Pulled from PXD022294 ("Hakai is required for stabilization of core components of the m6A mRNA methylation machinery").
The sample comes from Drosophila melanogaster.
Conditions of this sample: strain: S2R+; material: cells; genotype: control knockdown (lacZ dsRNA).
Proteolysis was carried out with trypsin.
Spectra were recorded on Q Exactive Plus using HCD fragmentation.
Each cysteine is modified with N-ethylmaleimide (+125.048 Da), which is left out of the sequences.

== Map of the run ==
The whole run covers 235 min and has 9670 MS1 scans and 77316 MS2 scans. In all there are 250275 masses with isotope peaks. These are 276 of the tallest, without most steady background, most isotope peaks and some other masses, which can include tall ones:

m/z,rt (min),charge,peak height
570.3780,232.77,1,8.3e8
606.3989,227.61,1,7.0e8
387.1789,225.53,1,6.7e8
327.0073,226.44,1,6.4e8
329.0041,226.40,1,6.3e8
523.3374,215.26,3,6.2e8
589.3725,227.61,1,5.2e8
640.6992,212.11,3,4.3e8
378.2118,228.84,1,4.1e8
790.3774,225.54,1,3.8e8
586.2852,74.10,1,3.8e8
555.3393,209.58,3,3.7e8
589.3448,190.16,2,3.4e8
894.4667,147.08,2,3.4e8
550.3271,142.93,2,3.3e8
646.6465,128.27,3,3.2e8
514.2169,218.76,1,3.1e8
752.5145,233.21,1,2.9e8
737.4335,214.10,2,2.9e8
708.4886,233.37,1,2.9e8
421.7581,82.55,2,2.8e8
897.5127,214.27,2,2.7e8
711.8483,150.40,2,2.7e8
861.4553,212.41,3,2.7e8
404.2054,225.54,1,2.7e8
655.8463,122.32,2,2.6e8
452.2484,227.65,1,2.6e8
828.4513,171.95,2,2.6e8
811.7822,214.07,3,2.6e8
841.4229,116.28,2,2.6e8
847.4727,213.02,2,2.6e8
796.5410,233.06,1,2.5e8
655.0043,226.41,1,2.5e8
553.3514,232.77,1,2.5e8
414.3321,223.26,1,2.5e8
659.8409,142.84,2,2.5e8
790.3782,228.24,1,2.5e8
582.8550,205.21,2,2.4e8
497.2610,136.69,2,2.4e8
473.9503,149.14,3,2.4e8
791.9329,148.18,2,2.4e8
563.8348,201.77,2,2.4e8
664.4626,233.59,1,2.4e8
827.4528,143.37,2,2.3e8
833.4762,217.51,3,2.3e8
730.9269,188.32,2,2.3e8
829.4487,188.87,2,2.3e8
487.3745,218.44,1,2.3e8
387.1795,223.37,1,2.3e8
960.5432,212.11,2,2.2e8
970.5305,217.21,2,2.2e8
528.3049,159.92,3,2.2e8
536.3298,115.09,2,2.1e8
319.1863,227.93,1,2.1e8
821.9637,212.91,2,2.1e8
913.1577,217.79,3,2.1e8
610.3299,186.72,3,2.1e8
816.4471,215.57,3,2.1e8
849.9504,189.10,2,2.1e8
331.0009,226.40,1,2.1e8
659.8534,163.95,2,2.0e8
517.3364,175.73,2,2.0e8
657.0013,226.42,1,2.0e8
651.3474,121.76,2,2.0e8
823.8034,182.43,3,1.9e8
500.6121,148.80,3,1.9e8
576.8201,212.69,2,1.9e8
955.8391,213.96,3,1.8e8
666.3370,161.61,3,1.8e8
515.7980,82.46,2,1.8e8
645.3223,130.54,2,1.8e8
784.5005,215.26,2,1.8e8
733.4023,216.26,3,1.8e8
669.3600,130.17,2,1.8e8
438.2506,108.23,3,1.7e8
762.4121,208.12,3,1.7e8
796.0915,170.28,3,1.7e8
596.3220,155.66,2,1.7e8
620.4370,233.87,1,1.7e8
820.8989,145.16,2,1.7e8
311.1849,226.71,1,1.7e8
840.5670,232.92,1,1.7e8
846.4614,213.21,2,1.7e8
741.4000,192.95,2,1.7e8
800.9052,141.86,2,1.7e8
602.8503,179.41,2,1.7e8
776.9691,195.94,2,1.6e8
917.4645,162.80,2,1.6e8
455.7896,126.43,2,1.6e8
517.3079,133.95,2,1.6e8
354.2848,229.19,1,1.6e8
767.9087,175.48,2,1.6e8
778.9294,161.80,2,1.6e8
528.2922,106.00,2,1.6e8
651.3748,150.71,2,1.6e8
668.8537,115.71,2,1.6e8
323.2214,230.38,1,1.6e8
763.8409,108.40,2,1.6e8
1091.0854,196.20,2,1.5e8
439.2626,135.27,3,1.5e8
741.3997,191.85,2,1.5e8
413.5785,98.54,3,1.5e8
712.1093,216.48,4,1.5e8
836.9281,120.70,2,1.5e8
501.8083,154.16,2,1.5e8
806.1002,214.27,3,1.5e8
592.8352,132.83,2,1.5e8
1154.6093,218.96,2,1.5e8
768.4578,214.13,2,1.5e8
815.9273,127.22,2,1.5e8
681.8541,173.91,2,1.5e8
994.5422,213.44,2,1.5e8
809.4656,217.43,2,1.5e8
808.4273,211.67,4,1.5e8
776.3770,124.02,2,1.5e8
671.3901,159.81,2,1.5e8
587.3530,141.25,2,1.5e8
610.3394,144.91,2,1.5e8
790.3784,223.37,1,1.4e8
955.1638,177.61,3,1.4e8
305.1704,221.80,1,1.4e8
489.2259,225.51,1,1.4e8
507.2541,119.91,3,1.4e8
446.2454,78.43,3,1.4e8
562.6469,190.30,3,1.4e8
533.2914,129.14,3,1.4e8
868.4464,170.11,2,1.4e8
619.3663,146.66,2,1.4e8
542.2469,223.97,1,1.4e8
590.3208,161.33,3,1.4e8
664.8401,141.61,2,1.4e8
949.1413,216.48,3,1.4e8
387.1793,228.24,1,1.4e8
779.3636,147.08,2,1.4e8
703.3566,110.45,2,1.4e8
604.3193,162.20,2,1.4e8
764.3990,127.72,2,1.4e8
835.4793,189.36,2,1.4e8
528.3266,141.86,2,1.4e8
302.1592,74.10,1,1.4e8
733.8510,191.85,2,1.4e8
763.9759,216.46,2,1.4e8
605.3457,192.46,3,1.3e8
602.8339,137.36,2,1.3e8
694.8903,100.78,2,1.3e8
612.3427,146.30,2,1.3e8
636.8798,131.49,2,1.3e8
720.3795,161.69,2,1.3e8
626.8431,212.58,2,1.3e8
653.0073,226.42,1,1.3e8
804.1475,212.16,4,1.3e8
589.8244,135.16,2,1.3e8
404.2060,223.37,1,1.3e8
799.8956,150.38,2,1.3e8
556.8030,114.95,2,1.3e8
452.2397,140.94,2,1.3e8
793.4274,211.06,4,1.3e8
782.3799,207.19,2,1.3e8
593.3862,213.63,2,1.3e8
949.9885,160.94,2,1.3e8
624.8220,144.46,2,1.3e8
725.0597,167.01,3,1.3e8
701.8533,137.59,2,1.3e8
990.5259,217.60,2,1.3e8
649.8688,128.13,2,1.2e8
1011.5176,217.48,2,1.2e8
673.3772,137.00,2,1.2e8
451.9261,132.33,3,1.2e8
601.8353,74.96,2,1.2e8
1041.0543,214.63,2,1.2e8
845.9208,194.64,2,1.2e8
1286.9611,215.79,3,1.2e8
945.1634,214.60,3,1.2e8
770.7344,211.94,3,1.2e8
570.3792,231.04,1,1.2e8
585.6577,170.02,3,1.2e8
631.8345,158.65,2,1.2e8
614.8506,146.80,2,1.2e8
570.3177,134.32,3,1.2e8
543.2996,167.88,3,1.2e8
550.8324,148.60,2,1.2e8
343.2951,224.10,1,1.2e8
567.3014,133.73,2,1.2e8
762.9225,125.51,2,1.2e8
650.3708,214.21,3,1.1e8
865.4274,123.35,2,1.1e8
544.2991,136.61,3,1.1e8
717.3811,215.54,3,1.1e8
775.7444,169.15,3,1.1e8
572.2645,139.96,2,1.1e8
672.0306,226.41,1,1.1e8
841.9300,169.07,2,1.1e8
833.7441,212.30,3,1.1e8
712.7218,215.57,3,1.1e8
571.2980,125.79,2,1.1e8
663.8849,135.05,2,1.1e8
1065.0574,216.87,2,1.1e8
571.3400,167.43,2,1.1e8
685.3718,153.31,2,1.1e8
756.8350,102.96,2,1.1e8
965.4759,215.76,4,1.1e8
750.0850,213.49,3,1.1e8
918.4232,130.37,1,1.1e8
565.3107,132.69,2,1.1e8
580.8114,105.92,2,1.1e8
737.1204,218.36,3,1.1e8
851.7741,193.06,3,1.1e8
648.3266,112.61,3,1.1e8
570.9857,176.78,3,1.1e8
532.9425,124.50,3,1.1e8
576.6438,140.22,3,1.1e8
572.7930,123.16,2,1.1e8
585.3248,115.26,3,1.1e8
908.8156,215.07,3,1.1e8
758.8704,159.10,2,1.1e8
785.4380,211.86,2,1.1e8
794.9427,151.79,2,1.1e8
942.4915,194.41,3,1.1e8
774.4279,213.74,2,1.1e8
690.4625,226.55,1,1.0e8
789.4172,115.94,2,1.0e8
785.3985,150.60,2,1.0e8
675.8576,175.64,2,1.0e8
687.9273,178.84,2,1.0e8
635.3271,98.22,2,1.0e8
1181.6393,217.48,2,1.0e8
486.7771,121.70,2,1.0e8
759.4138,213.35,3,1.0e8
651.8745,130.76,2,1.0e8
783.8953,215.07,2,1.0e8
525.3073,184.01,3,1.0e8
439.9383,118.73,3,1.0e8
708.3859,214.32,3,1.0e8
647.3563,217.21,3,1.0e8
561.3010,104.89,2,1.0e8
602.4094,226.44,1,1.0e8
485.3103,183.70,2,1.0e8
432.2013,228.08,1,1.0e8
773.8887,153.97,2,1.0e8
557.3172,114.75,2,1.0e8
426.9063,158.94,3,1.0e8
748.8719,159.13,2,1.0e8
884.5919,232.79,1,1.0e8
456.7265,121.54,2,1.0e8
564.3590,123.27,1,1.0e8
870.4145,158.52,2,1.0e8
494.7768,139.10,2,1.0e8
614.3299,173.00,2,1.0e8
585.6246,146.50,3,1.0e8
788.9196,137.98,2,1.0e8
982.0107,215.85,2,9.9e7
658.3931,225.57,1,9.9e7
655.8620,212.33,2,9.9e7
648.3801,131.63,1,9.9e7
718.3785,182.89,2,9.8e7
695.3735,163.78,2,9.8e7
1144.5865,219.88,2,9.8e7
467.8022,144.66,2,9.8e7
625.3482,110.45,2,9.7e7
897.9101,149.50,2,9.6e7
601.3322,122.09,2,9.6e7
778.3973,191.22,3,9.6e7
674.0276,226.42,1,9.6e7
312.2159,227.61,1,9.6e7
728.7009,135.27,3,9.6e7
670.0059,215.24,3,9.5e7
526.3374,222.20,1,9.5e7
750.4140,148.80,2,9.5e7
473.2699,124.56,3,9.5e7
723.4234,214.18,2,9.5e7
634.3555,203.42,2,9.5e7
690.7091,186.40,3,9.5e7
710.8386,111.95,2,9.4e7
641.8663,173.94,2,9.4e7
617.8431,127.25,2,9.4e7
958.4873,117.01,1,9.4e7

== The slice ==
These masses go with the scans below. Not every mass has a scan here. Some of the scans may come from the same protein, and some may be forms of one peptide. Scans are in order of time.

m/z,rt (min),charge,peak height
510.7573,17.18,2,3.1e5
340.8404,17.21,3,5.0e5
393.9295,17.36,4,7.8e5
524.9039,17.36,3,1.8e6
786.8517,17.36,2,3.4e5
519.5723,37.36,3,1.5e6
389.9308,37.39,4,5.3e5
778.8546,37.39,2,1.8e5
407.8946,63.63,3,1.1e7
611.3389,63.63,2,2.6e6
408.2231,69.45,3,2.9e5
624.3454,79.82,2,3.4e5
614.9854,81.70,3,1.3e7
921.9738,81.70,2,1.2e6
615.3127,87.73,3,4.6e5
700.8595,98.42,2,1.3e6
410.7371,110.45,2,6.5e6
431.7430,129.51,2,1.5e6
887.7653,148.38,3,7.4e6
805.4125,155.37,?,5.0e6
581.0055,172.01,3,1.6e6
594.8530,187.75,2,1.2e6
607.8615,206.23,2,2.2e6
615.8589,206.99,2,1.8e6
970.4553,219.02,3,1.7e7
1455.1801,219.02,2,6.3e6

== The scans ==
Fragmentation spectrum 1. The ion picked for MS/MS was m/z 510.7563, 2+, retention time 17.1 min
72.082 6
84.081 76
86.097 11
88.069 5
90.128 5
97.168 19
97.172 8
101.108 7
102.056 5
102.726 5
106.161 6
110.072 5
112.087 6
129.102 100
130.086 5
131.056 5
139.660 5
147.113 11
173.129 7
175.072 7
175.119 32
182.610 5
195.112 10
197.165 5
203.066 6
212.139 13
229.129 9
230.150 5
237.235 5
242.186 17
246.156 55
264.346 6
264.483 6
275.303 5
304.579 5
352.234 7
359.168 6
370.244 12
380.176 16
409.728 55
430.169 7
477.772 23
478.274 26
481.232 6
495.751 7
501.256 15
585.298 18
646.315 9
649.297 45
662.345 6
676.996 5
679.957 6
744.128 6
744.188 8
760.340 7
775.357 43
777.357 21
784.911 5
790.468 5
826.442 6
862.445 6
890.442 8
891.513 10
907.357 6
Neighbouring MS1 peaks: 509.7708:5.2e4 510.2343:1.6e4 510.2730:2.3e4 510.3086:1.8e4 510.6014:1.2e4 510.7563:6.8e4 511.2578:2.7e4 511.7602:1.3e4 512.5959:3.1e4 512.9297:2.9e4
Explained peaks: 175.119: y1, 246.156: y2, 662.345: y6, 409.728: y7 2+, 203.066: b2, 359.168: b3, 646.315: b6, 775.357: b7, 229.129: y2-NH3, 175.072: a2, 86.097: Imm-L/I, 102.056: Imm-E, 112.087: Imm-R-NH3
Likeliest peptide: SDRSSLEAR
Match confidence: 0.95
Other possibilities: -
Source protein: E3 SUMO-protein ligase RanBP2 (Nup358, A0A0B4K7J2)
Apparently also in the isolation window: KLQPTM(ox)ER (2+), giving 242.186: b2, 370.244: b3, 649.297: y5, 777.357: y6, 890.442: y7

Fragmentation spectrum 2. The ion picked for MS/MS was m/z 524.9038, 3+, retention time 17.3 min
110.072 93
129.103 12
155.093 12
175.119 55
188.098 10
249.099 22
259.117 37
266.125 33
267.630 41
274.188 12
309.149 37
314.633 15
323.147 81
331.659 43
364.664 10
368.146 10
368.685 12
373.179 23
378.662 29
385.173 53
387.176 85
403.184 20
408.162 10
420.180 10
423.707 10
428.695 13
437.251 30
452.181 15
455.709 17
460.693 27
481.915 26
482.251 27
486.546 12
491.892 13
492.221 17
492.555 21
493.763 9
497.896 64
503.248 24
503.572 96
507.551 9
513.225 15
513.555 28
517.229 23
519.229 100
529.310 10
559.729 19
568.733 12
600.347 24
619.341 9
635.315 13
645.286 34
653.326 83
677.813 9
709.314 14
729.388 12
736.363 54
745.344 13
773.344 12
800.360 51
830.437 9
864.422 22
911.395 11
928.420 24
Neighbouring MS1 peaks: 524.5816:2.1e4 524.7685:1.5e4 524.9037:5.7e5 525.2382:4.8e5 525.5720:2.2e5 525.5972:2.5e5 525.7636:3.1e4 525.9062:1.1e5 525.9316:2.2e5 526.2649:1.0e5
Explained peaks: 175.119: y1, 274.188: y2, 437.251: y3, 653.326: y5, 800.360: y6, 928.420: y7, 266.125: b2, 403.184: b3, 517.229: b4, 259.117: b4 2+, 645.286: b5, 323.147: b5 2+, 773.344: b6, 387.176: b6 2+, 460.693: b7 2+, 568.733: b9 2+, 635.315: y5-H2O, 736.363: y6-CH4SO, 864.422: y7-CH4SO, 911.395: y7-NH3, 455.709: y7-H2O 2+, 709.314: y11-H2O 2+, 249.099: b2-NH3, 385.173: b3-H2O, 314.633: b5-NH3 2+, 378.662: b6-NH3 2+, 452.181: b7-NH3 2+, 559.729: b9-H2O 2+, 503.572: p-CH4SO 3+, 519.229: p-NH3 3+, 110.072: Imm-H
Likeliest peptide: HQHNQQM(ox)ESYVR
Match confidence: 0.99
Other possibilities: -
Source protein: E3 SUMO-protein ligase RanBP2 (Nup358, A0A0B4K7J2)
Apparently also in the isolation window: KGSASADGATEAERPK (3+), giving 529.310: y4, 600.347: y5, 729.388: y6, 745.344: b9, 830.437: y7

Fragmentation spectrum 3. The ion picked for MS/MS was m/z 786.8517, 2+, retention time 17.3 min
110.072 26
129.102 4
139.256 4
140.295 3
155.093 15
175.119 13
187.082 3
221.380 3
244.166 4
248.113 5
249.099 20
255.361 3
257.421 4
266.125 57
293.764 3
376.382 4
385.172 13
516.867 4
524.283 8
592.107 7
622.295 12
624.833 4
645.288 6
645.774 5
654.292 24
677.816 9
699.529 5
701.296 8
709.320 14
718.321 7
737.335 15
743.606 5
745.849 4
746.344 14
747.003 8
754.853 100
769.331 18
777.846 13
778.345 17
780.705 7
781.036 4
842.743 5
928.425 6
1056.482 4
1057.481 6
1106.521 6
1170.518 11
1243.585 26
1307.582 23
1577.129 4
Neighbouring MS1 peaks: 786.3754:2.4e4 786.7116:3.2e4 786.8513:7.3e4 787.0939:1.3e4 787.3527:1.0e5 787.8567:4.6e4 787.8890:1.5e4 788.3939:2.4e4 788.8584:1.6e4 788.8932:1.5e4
The same neutral mass as scan 2, at another charge and at about the same time. The peaks in common include that scan's b2, b5, y1 and y7.
Explained peaks: 175.119: y1, 524.283: y4, 928.425: y7, 1056.482: y8, 1170.518: y9, 1307.582: y10, 654.292: y10 2+, 718.321: y11 2+, 266.125: b2, 645.288: b5, 1106.521: y9-CH4SO, 1243.585: y10-CH4SO, 622.295: y10-CH4SO 2+, 645.774: y10-NH3 2+, 709.320: y11-H2O 2+, 248.113: b2-H2O, 249.099: b2-NH3, 385.172: b3-H2O, 754.853: p-CH4SO 2+, 777.846: p-H2O 2+, 778.345: p-NH3 2+, 110.072: Imm-H, 1057.481: y8 isotope
Likeliest peptide: HQHNQQM(ox)ESYVR
Match confidence: 0.99
Other possibilities: -
Source protein: E3 SUMO-protein ligase RanBP2 (Nup358, A0A0B4K7J2)

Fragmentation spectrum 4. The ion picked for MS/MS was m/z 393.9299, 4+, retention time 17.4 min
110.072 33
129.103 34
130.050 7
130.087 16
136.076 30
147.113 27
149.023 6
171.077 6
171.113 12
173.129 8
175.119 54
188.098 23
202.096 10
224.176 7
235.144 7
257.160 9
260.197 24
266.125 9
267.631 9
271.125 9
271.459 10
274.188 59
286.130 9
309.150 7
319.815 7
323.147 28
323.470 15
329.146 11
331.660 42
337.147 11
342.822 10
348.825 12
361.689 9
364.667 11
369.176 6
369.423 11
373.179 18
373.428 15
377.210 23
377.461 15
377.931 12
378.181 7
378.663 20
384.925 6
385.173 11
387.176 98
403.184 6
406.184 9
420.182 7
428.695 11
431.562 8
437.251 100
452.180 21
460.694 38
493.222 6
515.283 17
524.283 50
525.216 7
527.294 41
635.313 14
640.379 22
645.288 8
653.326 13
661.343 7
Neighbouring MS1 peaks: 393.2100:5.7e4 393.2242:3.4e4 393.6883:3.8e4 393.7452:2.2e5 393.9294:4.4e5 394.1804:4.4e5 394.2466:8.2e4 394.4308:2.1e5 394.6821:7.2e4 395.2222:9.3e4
Same neutral mass as scan 2, at another charge and at about the same time. Recurring here: that scan's b5, b5 2+, b6 2+, b7 2+, y1, y2, y3 and y5.
Explained peaks: 175.119: y1, 274.188: y2, 437.251: y3, 524.283: y4, 653.326: y5, 266.125: b2, 403.184: b3, 202.096: b3 2+, 645.288: b5, 323.147: b5 2+, 387.176: b6 2+, 460.694: b7 2+, 525.216: b8 2+, 257.160: y2-NH3, 635.313: y5-H2O, 385.173: b3-H2O, 378.663: b6-NH3 2+, 452.180: b7-NH3 2+, 377.931: p-CH4SO 4+, 110.072: Imm-H, 136.076: Imm-Y, 378.181: p-CH4SO 4+ isotope
Likeliest peptide: HQHNQQM(ox)ESYVR
Match confidence: 0.99
Other possibilities: -
Source protein: E3 SUMO-protein ligase RanBP2 (Nup358, A0A0B4K7J2)

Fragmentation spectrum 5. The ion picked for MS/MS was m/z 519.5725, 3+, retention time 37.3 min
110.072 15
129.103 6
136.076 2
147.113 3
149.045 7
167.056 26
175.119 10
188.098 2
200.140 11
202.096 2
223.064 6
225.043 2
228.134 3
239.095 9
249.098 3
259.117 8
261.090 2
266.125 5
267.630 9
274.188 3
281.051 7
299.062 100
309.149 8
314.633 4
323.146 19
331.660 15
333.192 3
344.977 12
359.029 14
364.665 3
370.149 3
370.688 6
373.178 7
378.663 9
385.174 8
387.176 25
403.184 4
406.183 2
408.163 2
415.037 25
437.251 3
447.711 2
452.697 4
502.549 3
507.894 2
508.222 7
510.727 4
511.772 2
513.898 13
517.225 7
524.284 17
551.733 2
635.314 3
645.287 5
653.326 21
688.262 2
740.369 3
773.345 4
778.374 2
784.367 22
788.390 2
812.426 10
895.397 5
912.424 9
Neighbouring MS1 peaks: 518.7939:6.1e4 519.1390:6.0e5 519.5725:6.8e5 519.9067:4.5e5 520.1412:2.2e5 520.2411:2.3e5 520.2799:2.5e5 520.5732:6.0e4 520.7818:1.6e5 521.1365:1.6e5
Against scan 3, this peptide measures about 15.99 Da lighter. Recurring here: that scan's b2, b5, y1 and y4. Moved by the same mass: scan 3's y7 to 912.424.
Explained peaks: 175.119: y1, 274.188: y2, 437.251: y3, 524.284: y4, 653.326: y5, 784.367: y6, 912.424: y7, 266.125: b2, 403.184: b3, 202.096: b3 2+, 517.225: b4, 259.117: b4 2+, 645.287: b5, 323.146: b5 2+, 773.345: b6, 387.176: b6 2+, 452.697: b7 2+, 635.314: y5-H2O, 895.397: y7-NH3, 447.711: y7-H2O 2+, 249.098: b2-NH3, 385.174: b3-H2O, 314.633: b5-NH3 2+, 378.663: b6-NH3 2+, 551.733: b9-H2O 2+, 513.898: p-NH3 3+, 261.090: ME internal, 110.072: Imm-H, 136.076: Imm-Y
Likeliest peptide: HQHNQQMESYVR
Match confidence: 0.99
Other possibilities: -
Source protein: E3 SUMO-protein ligase RanBP2 (Nup358, A0A0B4K7J2)

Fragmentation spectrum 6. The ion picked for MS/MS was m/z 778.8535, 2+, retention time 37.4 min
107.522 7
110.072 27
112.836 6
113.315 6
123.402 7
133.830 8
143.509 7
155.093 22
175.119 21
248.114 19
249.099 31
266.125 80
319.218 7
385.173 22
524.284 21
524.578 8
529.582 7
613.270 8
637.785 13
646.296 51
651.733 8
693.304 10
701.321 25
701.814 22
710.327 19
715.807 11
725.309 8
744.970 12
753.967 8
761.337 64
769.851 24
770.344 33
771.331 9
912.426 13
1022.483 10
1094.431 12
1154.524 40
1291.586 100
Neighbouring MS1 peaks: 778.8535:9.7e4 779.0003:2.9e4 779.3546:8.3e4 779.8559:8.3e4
Same neutral mass as scan 5, in a different charge state and at about the same time. Shared peaks include that scan's b2, y1, y4 and y7.
Explained peaks: 175.119: y1, 524.284: y4, 912.426: y7, 1154.524: y9, 1291.586: y10, 646.296: y10 2+, 710.327: y11 2+, 266.125: b2, 1022.483: y8-H2O, 637.785: y10-NH3 2+, 701.321: y11-H2O 2+, 701.814: y11-NH3 2+, 248.114: b2-H2O, 249.099: b2-NH3, 385.173: b3-H2O, 769.851: p-H2O 2+, 770.344: p-NH3 2+, 110.072: Imm-H
Likeliest peptide: HQHNQQMESYVR
Match confidence: 0.99
Other possibilities: -
Source protein: E3 SUMO-protein ligase RanBP2 (Nup358, A0A0B4K7J2)

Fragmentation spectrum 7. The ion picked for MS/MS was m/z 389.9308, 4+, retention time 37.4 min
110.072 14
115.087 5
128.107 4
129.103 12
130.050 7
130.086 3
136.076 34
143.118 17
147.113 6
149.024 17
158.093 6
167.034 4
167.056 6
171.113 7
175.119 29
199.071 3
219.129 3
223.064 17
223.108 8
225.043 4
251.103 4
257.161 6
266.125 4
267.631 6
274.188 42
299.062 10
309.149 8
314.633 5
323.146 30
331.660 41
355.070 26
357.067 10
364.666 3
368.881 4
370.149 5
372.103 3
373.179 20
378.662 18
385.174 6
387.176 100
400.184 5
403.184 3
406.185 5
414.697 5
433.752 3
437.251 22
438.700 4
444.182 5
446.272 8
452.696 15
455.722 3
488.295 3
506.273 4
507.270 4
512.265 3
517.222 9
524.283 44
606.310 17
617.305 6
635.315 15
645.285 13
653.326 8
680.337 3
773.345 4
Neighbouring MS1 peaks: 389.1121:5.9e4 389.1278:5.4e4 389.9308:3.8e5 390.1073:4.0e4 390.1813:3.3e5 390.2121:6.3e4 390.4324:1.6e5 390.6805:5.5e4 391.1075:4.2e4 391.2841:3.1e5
The same neutral mass as scan 5, at another charge and at about the same time. Shared peaks include that scan's b6, b6 2+, b7 2+, y1, y2, y3, y4 and y5.
Explained peaks: 175.119: y1, 274.188: y2, 437.251: y3, 219.129: y3 2+, 524.283: y4, 653.326: y5, 266.125: b2, 403.184: b3, 517.222: b4, 645.285: b5, 323.146: b5 2+, 773.345: b6, 387.176: b6 2+, 452.696: b7 2+, 158.093: y1-NH3, 257.161: y2-NH3, 506.273: y4-H2O, 635.315: y5-H2O, 385.174: b3-H2O, 314.633: b5-NH3 2+, 378.662: b6-NH3 2+, 444.182: b7-NH3 2+, 223.108: SY-CO internal, 251.103: SY internal, 110.072: Imm-H, 136.076: Imm-Y
Likeliest peptide: HQHNQQMESYVR
Match confidence: 0.99
Other possibilities: -
Source protein: E3 SUMO-protein ligase RanBP2 (Nup358, A0A0B4K7J2)

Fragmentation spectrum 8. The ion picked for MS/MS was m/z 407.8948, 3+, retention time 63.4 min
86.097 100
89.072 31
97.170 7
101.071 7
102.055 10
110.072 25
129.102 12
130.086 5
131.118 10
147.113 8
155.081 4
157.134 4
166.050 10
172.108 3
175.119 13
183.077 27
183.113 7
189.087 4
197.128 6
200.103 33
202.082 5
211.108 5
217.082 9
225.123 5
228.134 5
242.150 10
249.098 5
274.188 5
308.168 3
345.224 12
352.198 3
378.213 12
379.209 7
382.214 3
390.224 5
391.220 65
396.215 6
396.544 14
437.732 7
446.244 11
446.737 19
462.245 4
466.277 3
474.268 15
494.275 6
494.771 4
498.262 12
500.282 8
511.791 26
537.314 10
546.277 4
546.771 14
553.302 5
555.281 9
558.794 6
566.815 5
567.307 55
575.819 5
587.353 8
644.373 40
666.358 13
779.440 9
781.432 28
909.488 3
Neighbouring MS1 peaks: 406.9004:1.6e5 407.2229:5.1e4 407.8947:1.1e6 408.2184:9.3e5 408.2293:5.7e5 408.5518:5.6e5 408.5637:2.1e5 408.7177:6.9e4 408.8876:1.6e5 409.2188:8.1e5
Explained peaks: 175.119: y1, 274.188: y2, 345.224: y3, 474.268: y4, 587.353: y5, 644.373: y6, 781.432: y7, 391.220: y7 2+, 909.488: y8, 511.791: y9 2+, 575.819: y10 2+, 200.103: b2, 382.214: y7-H2O 2+, 446.244: y8-H2O 2+, 446.737: y8-NH3 2+, 566.815: y10-H2O 2+, 567.307: y10-NH3 2+, 183.077: b2-NH3, 172.108: a2, 242.150: QL internal, 379.209: LQH internal, 86.097: Imm-L/I, 101.071: Imm-Q, 102.055: Imm-E, 110.072: Imm-H
Likeliest peptide: AQLQHGLEAVR
Match confidence: 0.99
Other possibilities: -
Source protein: E3 SUMO-protein ligase RanBP2 (Nup358, A0A0B4K7J2)

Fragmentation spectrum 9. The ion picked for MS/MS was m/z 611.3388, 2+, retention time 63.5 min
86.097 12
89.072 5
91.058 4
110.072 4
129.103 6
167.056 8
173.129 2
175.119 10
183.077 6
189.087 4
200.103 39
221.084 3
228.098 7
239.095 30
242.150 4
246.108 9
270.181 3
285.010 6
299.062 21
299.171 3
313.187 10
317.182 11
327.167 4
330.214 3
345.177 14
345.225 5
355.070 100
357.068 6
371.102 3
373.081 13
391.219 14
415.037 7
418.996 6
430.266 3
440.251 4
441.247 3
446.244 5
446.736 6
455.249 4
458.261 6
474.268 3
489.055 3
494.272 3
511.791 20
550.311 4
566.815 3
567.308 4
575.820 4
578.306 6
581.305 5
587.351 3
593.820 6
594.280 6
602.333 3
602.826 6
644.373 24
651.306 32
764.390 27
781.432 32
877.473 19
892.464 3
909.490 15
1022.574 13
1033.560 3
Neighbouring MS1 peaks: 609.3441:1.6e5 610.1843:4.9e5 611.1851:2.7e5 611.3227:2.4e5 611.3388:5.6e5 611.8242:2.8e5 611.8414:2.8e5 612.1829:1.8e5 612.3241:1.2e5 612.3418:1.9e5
The same neutral mass as scan 8, at another charge and at about the same time. Shared peaks include scan 8's y4, y5, y6, y7, y7 2+, y8, y9 2+ and y10 2+.
Explained peaks: 175.119: y1, 345.225: y3, 474.268: y4, 587.351: y5, 644.373: y6, 781.432: y7, 391.219: y7 2+, 909.490: y8, 455.249: y8 2+, 1022.574: y9, 511.791: y9 2+, 575.820: y10 2+, 200.103: b2, 313.187: b3, 441.247: b4, 578.306: b5, 892.464: y8-NH3, 446.244: y8-H2O 2+, 446.736: y8-NH3 2+, 566.815: y10-H2O 2+, 567.308: y10-NH3 2+, 183.077: b2-NH3, 550.311: a5, 602.333: p-H2O 2+, 602.826: p-NH3 2+, 242.150: QL internal, 86.097: Imm-L/I, 110.072: Imm-H
Likeliest peptide: AQLQHGLEAVR
Match confidence: 0.99
Other possibilities: -
Source protein: E3 SUMO-protein ligase RanBP2 (Nup358, A0A0B4K7J2)

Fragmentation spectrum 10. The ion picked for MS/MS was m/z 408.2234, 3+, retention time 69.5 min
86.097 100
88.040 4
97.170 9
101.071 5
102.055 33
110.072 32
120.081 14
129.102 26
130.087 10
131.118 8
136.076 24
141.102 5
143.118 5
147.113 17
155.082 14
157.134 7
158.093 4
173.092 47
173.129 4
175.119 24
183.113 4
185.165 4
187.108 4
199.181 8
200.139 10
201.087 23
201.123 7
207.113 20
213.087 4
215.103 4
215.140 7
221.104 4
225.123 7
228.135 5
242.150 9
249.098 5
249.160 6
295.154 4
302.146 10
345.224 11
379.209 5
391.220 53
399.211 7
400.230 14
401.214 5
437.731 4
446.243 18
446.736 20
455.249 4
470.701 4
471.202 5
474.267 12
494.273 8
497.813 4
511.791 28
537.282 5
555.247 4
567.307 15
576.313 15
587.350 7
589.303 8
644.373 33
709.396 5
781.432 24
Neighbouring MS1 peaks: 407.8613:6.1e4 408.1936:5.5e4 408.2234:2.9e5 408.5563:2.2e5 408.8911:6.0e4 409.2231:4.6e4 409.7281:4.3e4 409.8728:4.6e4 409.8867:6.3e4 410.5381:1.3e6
Against scan 9, the neutral mass is about 0.99 Da heavier. Shared peaks include scan 9's y3, y4, y5, y6, y7, y7 2+, y8 2+ and y9 2+. Shifted by that mass, divided by the ion's charge: that scan's b2 to 201.087, y10 2+ to 576.313.
Explained peaks: 175.119: y1, 345.224: y3, 474.267: y4, 587.350: y5, 644.373: y6, 781.432: y7, 391.220: y7 2+, 455.249: y8 2+, 511.791: y9 2+, 576.313: y10 2+, 201.087: b2, 158.093: y1-NH3, 446.243: y8-H2O 2+, 446.736: y8-NH3 2+, 567.307: y10-H2O 2+, 173.092: a2, 242.150: LQ internal, 379.209: LQH internal, 86.097: Imm-L/I, 101.071: Imm-Q, 102.055: Imm-E, 110.072: Imm-H
Likeliest peptide: AQ(deam)LQHGLEAVR
Match confidence: 0.99
Other possibilities: -
Source protein: E3 SUMO-protein ligase RanBP2 (Nup358, A0A0B4K7J2)

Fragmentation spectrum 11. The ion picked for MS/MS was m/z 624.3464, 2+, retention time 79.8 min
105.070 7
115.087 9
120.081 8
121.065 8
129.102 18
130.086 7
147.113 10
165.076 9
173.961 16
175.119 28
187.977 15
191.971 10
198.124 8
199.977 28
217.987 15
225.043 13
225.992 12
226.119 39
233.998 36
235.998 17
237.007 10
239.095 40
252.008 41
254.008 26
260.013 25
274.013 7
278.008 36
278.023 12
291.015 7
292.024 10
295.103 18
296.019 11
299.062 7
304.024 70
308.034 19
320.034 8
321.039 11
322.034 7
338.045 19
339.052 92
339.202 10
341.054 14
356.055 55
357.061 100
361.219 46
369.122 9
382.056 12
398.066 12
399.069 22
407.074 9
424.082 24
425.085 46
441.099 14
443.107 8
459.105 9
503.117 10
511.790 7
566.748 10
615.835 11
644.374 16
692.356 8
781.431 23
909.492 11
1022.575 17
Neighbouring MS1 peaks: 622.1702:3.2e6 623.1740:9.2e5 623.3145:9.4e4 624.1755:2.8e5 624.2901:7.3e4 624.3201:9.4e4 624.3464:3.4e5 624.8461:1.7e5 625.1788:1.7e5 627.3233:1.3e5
Explained peaks: 175.119: y1, 644.374: y6, 781.431: y7, 909.492: y8, 1022.575: y9, 511.790: y9 2+, 226.119: b2, 339.202: b3, 198.124: a2, 615.835: p-NH3 2+
Likeliest peptide: (+26)-AQLQHGLEAVR
Match confidence: 0.30
Other possibilities: something unlisted, probability 0.70
Source protein: E3 SUMO-protein ligase RanBP2 (Nup358, A0A0B4K7J2), if the peptide is right

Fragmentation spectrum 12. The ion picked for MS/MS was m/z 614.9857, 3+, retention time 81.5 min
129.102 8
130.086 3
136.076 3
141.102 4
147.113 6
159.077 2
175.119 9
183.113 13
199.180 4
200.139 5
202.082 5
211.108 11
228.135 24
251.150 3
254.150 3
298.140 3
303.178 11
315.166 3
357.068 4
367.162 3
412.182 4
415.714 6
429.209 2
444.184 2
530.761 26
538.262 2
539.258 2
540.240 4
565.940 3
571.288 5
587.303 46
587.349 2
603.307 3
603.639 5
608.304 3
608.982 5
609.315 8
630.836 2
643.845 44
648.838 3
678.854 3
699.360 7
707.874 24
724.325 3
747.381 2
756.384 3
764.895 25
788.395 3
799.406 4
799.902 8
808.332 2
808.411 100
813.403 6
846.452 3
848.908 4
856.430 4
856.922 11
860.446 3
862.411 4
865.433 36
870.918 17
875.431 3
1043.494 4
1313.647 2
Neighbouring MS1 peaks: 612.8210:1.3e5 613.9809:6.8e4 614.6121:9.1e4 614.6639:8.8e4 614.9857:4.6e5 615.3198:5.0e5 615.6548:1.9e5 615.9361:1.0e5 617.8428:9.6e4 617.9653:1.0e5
Explained peaks: 175.119: y1, 303.178: y2, 415.714: y7 2+, 530.761: y9 2+, 587.303: y10 2+, 643.845: y11 2+, 707.874: y12 2+, 764.895: y13 2+, 808.411: y14 2+, 865.433: y15 2+, 228.135: b2, 315.166: b3, 429.209: b4, 813.403: y7-NH3, 1043.494: y9-NH3, 699.360: y12-NH3 2+, 799.406: y14-H2O 2+, 799.902: y14-NH3 2+, 856.430: y15-H2O 2+, 856.922: y15-NH3 2+, 211.108: b2-NH3, 298.140: b3-NH3, 412.182: b4-NH3, 539.258: b5-H2O, 540.240: b5-NH3, 200.139: a2, 608.982: p-H2O 3+, 609.315: p-NH3 3+, 202.082: NS internal, 444.184: NSNQ internal
Likeliest peptide: LNSNQLITEGNRAEQR
Match confidence: 0.99
Other possibilities: -
Source protein: E3 SUMO-protein ligase RanBP2 (Nup358, A0A0B4K7J2)

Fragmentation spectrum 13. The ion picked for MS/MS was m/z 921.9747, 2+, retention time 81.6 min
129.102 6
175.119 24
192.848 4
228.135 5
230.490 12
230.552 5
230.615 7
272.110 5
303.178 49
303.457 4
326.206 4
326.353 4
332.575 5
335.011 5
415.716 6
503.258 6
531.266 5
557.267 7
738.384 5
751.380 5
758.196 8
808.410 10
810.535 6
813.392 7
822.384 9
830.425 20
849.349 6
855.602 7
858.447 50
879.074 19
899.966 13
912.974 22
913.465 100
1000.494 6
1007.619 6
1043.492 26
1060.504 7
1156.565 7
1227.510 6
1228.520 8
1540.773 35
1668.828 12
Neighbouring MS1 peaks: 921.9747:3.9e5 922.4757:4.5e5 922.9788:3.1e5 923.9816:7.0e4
Same neutral mass as scan 12, in a different charge state and at about the same time. The peaks in common include scan 12's b2, y1, y2 and y14 2+.
Explained peaks: 175.119: y1, 303.178: y2, 503.258: y4, 830.425: y7, 1060.504: y9, 808.410: y14 2+, 228.135: b2, 557.267: b5, 1540.773: b14, 1668.828: b15, 813.392: y7-NH3, 1043.492: y9-NH3, 1156.565: y10-NH3, 912.974: p-H2O 2+, 913.465: p-NH3 2+
Likeliest peptide: LNSNQLITEGNRAEQR
Match confidence: 0.90
Other possibilities: -
Source protein: E3 SUMO-protein ligase RanBP2 (Nup358, A0A0B4K7J2)

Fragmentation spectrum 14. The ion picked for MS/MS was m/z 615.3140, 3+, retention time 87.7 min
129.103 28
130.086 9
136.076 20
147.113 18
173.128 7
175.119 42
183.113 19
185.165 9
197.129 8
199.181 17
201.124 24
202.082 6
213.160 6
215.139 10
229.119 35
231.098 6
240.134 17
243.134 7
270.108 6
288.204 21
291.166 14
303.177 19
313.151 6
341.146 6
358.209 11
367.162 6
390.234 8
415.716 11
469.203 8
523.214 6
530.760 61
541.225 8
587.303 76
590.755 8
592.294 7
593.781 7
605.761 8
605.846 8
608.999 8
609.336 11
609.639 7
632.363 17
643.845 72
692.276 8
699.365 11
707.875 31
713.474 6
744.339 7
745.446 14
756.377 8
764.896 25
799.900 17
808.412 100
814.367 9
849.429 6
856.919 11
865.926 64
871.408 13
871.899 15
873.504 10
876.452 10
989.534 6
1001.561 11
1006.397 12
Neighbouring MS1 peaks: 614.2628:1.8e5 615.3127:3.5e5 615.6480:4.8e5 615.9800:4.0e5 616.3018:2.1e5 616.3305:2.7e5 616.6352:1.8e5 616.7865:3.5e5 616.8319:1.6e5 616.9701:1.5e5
Compared with scan 12, this peptide measures about 0.98 Da heavier. Recurring here: scan 12's y2, y7 2+, y9 2+, y10 2+, y11 2+, y12 2+, y13 2+ and y14 2+. Moved by the same mass, divided by the ion's charge: scan 12's b2 to 229.119, y15 2+ to 865.926.
Explained peaks: 175.119: y1, 303.177: y2, 415.716: y7 2+, 530.760: y9 2+, 587.303: y10 2+, 643.845: y11 2+, 707.875: y12 2+, 764.896: y13 2+, 808.412: y14 2+, 865.926: y15 2+, 229.119: b2, 756.377: y6-NH3, 699.365: y12-NH3 2+, 799.900: y14-NH3 2+, 856.919: y15-H2O 2+, 541.225: b5-NH3, 201.124: a2, 609.639: p-NH3 3+, 197.129: IT-H2O internal, 202.082: SN internal, 215.139: IT internal, 231.098: TE internal
Likeliest peptide: LN(deam)SNQLITEGNRAEQR
Match confidence: 0.99
Other possibilities: -
Source protein: E3 SUMO-protein ligase RanBP2 (Nup358, A0A0B4K7J2)

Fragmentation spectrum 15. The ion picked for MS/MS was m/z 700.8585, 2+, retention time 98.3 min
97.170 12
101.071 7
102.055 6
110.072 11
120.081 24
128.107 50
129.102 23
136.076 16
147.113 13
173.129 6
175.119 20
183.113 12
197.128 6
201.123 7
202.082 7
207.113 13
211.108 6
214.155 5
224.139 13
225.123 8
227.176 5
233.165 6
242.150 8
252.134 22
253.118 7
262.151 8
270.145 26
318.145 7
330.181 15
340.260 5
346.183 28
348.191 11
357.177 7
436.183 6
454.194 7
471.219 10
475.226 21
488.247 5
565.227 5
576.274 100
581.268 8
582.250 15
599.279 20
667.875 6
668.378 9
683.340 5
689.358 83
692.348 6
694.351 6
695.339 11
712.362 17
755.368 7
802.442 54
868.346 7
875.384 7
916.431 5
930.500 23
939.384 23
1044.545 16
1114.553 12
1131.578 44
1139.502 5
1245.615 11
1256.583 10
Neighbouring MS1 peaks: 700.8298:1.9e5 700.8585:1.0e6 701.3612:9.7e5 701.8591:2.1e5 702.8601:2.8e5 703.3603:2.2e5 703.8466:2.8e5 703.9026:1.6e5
Explained peaks: nothing assigned
Likeliest peptide: no confident match

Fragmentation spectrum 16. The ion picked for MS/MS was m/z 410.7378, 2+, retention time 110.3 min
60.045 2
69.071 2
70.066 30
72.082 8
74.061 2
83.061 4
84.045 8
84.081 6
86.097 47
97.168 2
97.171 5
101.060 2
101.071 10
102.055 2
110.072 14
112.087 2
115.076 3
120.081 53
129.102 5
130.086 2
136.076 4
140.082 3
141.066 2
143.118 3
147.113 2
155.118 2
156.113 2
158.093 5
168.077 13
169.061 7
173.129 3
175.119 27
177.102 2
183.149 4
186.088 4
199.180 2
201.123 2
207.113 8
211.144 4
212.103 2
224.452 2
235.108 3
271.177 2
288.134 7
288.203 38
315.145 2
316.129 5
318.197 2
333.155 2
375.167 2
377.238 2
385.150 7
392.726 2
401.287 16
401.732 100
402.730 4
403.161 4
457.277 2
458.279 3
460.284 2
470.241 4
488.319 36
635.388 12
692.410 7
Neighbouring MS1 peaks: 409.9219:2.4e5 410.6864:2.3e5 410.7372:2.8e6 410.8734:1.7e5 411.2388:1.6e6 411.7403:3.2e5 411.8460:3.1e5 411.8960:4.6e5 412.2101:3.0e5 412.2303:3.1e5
Explained peaks: 175.119: y1, 288.203: y2, 401.287: y3, 488.319: y4, 635.388: y5, 318.197: y5 2+, 692.410: y6, 186.088: b2, 333.155: b3, 271.177: y2-NH3, 168.077: b2-H2O, 169.061: b2-NH3, 315.145: b3-H2O, 316.129: b3-NH3, 403.161: b4-NH3, 101.071: a1, 158.093: a2, 401.732: p-H2O 2+, 173.129: SI-CO internal, 201.123: SI internal, 207.113: FS-CO internal, 235.108: FS internal, 60.045: Imm-S, 84.045: Imm-Q-NH3, 86.097: Imm-L/I, 112.087: Imm-R-NH3, 120.081: Imm-F
Likeliest peptide: QGFSILR
Match confidence: 0.99
Other possibilities: -
Source protein: E3 SUMO-protein ligase RanBP2 (Nup358, A0A0B4K7J2)

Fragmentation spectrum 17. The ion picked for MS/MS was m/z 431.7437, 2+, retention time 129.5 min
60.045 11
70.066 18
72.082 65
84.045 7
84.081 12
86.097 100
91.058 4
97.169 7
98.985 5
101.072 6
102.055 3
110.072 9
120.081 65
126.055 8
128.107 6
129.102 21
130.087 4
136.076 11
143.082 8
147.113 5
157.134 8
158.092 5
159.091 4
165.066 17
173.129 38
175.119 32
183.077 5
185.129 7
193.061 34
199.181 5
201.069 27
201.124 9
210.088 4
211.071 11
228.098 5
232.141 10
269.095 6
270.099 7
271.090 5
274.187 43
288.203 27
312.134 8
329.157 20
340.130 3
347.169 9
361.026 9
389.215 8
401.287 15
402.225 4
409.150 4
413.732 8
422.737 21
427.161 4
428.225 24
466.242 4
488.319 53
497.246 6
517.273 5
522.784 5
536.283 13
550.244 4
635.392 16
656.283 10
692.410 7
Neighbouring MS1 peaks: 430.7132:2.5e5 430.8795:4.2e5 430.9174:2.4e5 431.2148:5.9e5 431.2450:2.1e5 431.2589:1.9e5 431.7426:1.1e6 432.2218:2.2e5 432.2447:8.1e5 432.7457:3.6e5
Relative to scan 16, this peptide measures about 42.01 Da heavier. The peaks in common include scan 16's y1, y2, y3, y4, y5 and y6. Moved by the same mass: that scan's b2 to 228.098.
Explained peaks: 175.119: y1, 288.203: y2, 401.287: y3, 488.319: y4, 635.392: y5, 692.410: y6, 228.098: b2, 158.092: y1-NH3, 210.088: b2-H2O, 211.071: b2-NH3, 143.082: a1, 347.169: a3, 422.737: p-H2O 2+, 60.045: Imm-S, 84.045: Imm-Q-NH3, 86.097: Imm-L/I, 101.072: Imm-Q, 120.081: Imm-F
Likeliest peptide: (ac)-QGFSILR
Match confidence: 0.85
Other possibilities: something unlisted, probability 0.15
Source protein: E3 SUMO-protein ligase RanBP2 (Nup358, A0A0B4K7J2)

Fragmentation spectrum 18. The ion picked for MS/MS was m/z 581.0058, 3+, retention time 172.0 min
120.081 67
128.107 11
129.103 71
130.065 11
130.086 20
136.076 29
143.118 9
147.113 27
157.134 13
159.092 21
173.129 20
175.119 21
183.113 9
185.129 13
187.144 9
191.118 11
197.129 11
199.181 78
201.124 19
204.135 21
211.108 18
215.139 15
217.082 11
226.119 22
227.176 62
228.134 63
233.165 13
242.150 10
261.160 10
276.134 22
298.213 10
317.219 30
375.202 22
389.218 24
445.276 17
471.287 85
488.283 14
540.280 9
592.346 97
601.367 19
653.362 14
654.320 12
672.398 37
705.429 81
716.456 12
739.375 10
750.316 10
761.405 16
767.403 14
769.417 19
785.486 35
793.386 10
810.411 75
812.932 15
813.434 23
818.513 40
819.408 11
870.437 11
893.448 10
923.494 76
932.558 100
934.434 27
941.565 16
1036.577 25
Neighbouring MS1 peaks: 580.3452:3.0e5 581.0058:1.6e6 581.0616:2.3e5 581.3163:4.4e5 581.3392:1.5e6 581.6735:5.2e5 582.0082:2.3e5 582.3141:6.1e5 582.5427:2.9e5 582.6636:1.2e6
Explained peaks: 147.113: y1, 204.135: y2, 317.219: y3, 445.276: y4, 592.346: y5, 705.429: y6, 818.513: y7, 739.375: b8, 810.411: b9, 923.494: b10, 1036.577: b11, 130.086: y1-NH3, 793.386: b9-NH3, 129.103: a2, 298.213: AII internal, 389.218: IFQ internal, 120.081: Imm-F
Likeliest peptide: GVNGPKADAIIIFQLGK
Match confidence: 0.99
Other possibilities: -
Source protein: E3 SUMO-protein ligase RanBP2 (Nup358, A0A0B4K7J2)

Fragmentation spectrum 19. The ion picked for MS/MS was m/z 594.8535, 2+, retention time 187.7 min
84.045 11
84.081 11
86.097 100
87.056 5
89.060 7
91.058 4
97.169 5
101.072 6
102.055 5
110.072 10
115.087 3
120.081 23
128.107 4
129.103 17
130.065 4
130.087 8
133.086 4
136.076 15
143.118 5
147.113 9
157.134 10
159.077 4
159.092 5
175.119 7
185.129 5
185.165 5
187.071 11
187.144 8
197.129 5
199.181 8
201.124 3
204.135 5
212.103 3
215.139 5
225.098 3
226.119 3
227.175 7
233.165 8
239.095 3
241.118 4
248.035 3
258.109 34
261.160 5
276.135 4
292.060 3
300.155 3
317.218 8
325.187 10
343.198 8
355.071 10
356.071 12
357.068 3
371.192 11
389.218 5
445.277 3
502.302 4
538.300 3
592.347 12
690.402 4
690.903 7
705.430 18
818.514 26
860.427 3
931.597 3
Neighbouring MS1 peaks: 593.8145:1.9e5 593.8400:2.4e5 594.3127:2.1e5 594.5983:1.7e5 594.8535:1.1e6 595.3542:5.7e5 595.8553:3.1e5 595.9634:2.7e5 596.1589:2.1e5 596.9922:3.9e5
Compared with scan 18, the neutral mass is about 552.30 Da lighter. Shared peaks include scan 18's y1, y2, y3, y4, y5, y6 and y7. Moved by the same mass: that scan's b8 to 187.071 (b2 here), b9 to 258.109 (b3 here), b10 to 371.192 (b4 here).
Explained peaks: 147.113: y1, 204.135: y2, 317.218: y3, 445.277: y4, 592.347: y5, 705.430: y6, 818.514: y7, 931.597: y8, 187.071: b2, 258.109: b3, 371.192: b4, 129.103: y1-H2O, 130.087: y1-NH3, 159.077: a2, 343.198: a4, 157.134: AI-CO internal, 185.129: AI internal, 199.181: II-CO internal, 227.175: II internal, 233.165: IF-CO internal, 261.160: IF internal, 276.135: FQ internal, 300.155: DAI internal, 389.218: IFQ internal, 502.302: IIFQ internal, 84.045: Imm-Q-NH3, 84.081: Imm-K-NH3, 86.097: Imm-L/I, 101.072: Imm-Q, 120.081: Imm-F
Likeliest peptide: ADAIIIFQLGK
Match confidence: 0.99
Other possibilities: -
Source protein: E3 SUMO-protein ligase RanBP2 (Nup358, A0A0B4K7J2)

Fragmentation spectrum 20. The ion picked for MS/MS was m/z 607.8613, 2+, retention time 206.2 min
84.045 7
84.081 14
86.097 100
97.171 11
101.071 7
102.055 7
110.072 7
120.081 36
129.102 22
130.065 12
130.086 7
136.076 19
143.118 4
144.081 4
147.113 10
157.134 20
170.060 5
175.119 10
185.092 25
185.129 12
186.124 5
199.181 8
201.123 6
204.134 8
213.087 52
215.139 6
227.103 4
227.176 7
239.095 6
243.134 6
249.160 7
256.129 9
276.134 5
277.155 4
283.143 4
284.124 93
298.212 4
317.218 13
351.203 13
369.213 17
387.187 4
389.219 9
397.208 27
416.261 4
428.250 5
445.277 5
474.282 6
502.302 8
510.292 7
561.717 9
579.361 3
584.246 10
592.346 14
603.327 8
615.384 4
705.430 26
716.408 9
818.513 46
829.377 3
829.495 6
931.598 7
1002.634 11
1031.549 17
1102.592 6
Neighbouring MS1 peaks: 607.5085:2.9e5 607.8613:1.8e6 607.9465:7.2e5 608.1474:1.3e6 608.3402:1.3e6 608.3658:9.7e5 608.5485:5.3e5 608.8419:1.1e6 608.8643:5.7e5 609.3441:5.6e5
Relative to scan 19, the neutral mass is about 26.02 Da heavier. Shared peaks include scan 19's y1, y2, y3, y4, y5, y6, y7 and y8. Shifted by that mass: that scan's b2 to 213.087, b3 to 284.124, b4 to 397.208.
Explained peaks: 147.113: y1, 204.134: y2, 317.218: y3, 445.277: y4, 592.346: y5, 705.430: y6, 818.513: y7, 931.598: y8, 1002.634: y9, 213.087: b2, 284.124: b3, 397.208: b4, 510.292: b5, 129.102: y1-H2O, 130.086: y1-NH3, 186.124: y2-H2O, 428.250: y4-NH3, 185.092: a2, 256.129: a3, 369.213: a4, 157.134: AI-CO internal, 185.129: AI internal, 199.181: II-CO internal, 227.176: II internal, 276.134: FQ internal, 298.212: AII internal, 389.219: IFQ internal, 502.302: IIFQ internal, 84.045: Imm-Q-NH3, 84.081: Imm-K-NH3, 86.097: Imm-L/I, 101.071: Imm-Q, 120.081: Imm-F
Likeliest peptide: (+26)-ADAIIIFQLGK
Match confidence: 0.85
Other possibilities: something unlisted, probability 0.15
Source protein: E3 SUMO-protein ligase RanBP2 (Nup358, A0A0B4K7J2)

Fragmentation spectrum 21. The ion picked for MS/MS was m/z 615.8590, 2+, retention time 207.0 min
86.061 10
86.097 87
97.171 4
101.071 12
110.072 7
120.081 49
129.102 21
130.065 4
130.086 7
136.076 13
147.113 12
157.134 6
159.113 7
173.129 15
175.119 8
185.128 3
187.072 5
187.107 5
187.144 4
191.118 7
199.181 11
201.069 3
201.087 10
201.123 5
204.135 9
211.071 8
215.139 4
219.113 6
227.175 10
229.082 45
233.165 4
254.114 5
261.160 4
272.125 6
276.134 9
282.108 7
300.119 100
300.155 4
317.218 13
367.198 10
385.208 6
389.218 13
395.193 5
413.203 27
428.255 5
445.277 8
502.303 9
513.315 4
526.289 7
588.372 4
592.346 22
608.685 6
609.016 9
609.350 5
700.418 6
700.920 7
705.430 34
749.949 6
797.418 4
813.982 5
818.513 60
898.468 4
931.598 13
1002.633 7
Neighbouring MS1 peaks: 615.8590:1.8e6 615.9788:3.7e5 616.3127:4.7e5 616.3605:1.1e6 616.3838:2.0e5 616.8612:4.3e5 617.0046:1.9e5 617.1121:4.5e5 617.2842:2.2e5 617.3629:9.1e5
Relative to scan 19, this peptide measures about 42.01 Da heavier. Recurring here: that scan's y1, y2, y3, y4, y5, y6, y7 and y8. Moved by the same mass: scan 19's b2 to 229.082, b3 to 300.119, b4 to 413.203.
Explained peaks: 147.113: y1, 204.135: y2, 317.218: y3, 445.277: y4, 592.346: y5, 705.430: y6, 818.513: y7, 931.598: y8, 1002.633: y9, 229.082: b2, 300.119: b3, 413.203: b4, 526.289: b5, 129.102: y1-H2O, 130.086: y1-NH3, 187.107: y2-NH3, 428.255: y4-NH3, 211.071: b2-H2O, 282.108: b3-H2O, 395.193: b4-H2O, 86.061: a1, 201.087: a2, 272.125: a3, 385.208: a4, 157.134: AI-CO internal, 185.128: AI internal, 187.072: DA internal, 199.181: II-CO internal, 227.175: II internal, 233.165: IF-CO internal, 261.160: IF internal, 276.134: FQ internal, 300.155: DAI internal, 389.218: IFQ internal, 502.303: IIFQ internal, 86.097: Imm-L/I, 101.071: Imm-Q, 120.081: Imm-F
Likeliest peptide: (ac)-ADAIIIFQLGK
Match confidence: 0.70
Other possibilities: something unlisted, probability 0.30
Source protein: E3 SUMO-protein ligase RanBP2 (Nup358, A0A0B4K7J2), if the peptide is right

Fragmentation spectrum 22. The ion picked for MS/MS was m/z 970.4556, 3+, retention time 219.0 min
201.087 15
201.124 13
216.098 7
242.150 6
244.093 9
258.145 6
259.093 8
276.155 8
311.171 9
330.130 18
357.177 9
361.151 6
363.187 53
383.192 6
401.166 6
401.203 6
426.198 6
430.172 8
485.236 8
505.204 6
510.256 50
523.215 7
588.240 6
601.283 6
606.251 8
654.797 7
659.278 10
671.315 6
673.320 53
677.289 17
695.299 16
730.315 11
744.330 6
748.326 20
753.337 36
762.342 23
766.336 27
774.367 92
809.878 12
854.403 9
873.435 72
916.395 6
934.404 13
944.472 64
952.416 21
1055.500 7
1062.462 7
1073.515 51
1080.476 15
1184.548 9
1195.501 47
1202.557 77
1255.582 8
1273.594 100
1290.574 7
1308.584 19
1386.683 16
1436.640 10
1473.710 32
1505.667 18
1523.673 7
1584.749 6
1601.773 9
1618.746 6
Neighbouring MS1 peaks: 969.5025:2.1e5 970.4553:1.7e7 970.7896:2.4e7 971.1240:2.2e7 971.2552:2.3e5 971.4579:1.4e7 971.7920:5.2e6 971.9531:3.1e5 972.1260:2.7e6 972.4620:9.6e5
Explained peaks: 276.155: y2, 363.187: y3, 510.256: y4, 673.320: y5, 774.367: y6, 873.435: y7, 944.472: y8, 1073.515: y9, 1202.557: y10, 1273.594: y11, 1386.683: y12, 1473.710: y13, 1601.773: y14, 523.215: b6, 695.299: b8, 766.336: b9, 952.416: b10, 1080.476: b11, 1195.501: b12, 1308.584: b13, 1436.640: b14, 1523.673: b15, 258.145: y2-H2O, 1055.500: y9-H2O, 1184.548: y10-H2O, 1255.582: y11-H2O, 1584.749: y14-NH3, 361.151: b4-H2O, 505.204: b6-H2O, 606.251: b7-H2O, 677.289: b8-H2O, 748.326: b9-H2O, 934.404: b10-H2O, 1062.462: b11-H2O, 1290.574: b13-H2O, 1505.667: b15-H2O, 1618.746: b16-H2O, 201.087: AE internal, 201.124: SL internal, 216.098: QS internal, 242.150: LQ internal, 244.093: QD internal, 259.093: EE internal, 330.130: AEE internal, 357.177: QDL internal, 401.166: AEEA internal, 401.203: SLAE internal, 430.172: WQD internal, 485.236: QDLQ internal
Likeliest peptide: YGSAGSTAAWQDLQSLAEEAVTYFSEK
Match confidence: 0.99
Other possibilities: -
Source protein: E3 SUMO-protein ligase RanBP2 (Nup358, A0A0B4K7J2)

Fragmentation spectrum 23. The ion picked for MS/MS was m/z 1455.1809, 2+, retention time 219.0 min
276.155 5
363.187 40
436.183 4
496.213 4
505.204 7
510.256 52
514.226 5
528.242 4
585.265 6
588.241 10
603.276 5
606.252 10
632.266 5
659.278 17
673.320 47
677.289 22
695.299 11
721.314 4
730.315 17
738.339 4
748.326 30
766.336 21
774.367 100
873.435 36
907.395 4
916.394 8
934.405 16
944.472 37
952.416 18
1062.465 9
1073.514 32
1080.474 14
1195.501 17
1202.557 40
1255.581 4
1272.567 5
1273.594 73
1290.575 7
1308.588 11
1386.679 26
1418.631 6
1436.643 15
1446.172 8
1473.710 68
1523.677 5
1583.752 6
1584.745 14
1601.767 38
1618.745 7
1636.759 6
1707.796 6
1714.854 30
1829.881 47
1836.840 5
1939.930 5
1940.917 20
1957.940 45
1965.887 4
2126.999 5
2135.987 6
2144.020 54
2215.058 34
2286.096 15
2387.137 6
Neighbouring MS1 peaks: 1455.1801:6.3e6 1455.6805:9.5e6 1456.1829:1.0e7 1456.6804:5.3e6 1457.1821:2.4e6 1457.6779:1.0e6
Same neutral mass as scan 22, in a different charge state and at about the same time. Shared peaks include that scan's y7, y8, y9, y10, y11, y12, y13 and y14.
Explained peaks: 276.155: y2, 363.187: y3, 510.256: y4, 673.320: y5, 774.367: y6, 873.435: y7, 944.472: y8, 1073.514: y9, 1202.557: y10, 1273.594: y11, 1386.679: y12, 1473.710: y13, 1601.767: y14, 1714.854: y15, 1829.881: y16, 1957.940: y17, 2144.020: y18, 2215.058: y19, 2286.096: y20, 2387.137: y21, 436.183: b5, 695.299: b8, 766.336: b9, 952.416: b10, 1080.474: b11, 1195.501: b12, 1308.588: b13, 1436.643: b14, 1523.677: b15, 1636.759: b16, 1707.796: b17, 1836.840: b18, 1965.887: b19, 2135.987: b21, 1255.581: y11-H2O, 1583.752: y14-H2O, 1584.745: y14-NH3, 1939.930: y17-H2O, 1940.917: y17-NH3, 2126.999: y18-NH3, 505.204: b6-H2O, 606.252: b7-H2O, 677.289: b8-H2O, 748.326: b9-H2O, 934.405: b10-H2O, 1062.465: b11-H2O, 1290.575: b13-H2O, 1418.631: b14-H2O, 1618.745: b16-H2O, 738.339: a9, 1446.172: p-H2O 2+
Likeliest peptide: YGSAGSTAAWQDLQSLAEEAVTYFSEK
Match confidence: 0.98
Other possibilities: -
Source protein: E3 SUMO-protein ligase RanBP2 (Nup358, A0A0B4K7J2)

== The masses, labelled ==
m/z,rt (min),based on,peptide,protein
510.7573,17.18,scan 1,SDRSSLEAR,Nup358
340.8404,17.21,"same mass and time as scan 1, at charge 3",SDRSSLEAR,Nup358
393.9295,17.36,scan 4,HQHNQQM(ox)ESYVR,Nup358
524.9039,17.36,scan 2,HQHNQQM(ox)ESYVR,Nup358
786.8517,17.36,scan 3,HQHNQQM(ox)ESYVR,Nup358
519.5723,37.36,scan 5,HQHNQQMESYVR,Nup358
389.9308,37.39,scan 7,HQHNQQMESYVR,Nup358
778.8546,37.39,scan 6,HQHNQQMESYVR,Nup358
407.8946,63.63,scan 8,AQLQHGLEAVR,Nup358
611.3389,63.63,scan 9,AQLQHGLEAVR,Nup358
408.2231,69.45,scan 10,AQ(deam)LQHGLEAVR,Nup358
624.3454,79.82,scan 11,(+26)-AQLQHGLEAVR (only a guess),"Nup358, if the peptide is right"
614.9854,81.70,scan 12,LNSNQLITEGNRAEQR,Nup358
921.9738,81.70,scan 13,LNSNQLITEGNRAEQR,Nup358
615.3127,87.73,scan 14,LN(deam)SNQLITEGNRAEQR,Nup358
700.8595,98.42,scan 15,unlabelled,-
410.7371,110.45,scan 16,QGFSILR,Nup358
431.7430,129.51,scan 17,(ac)-QGFSILR,Nup358
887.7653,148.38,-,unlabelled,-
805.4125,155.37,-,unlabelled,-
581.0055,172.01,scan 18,GVNGPKADAIIIFQLGK,Nup358
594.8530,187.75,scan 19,ADAIIIFQLGK,Nup358
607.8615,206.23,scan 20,(+26)-ADAIIIFQLGK,Nup358
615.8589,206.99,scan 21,(ac)-ADAIIIFQLGK (uncertain),"Nup358, if the peptide is right"
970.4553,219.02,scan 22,YGSAGSTAAWQDLQSLAEEAVTYFSEK,Nup358
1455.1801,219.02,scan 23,YGSAGSTAAWQDLQSLAEEAVTYFSEK,Nup358

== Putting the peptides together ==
- Scans 1, 2, 3, 4, 5, 6, 7, 8, 9, 10, 12, 13, 14, 16, 17, 18, 19, 20, 22 and 23: 8 peptides of E3 SUMO-protein ligase RanBP2 (Nup358, A0A0B4K7J2). These scans cover residues 606-649, 655-663, 670-688 and 692-718 of its 2718 residues. Scans 11 and 21 may belong here too.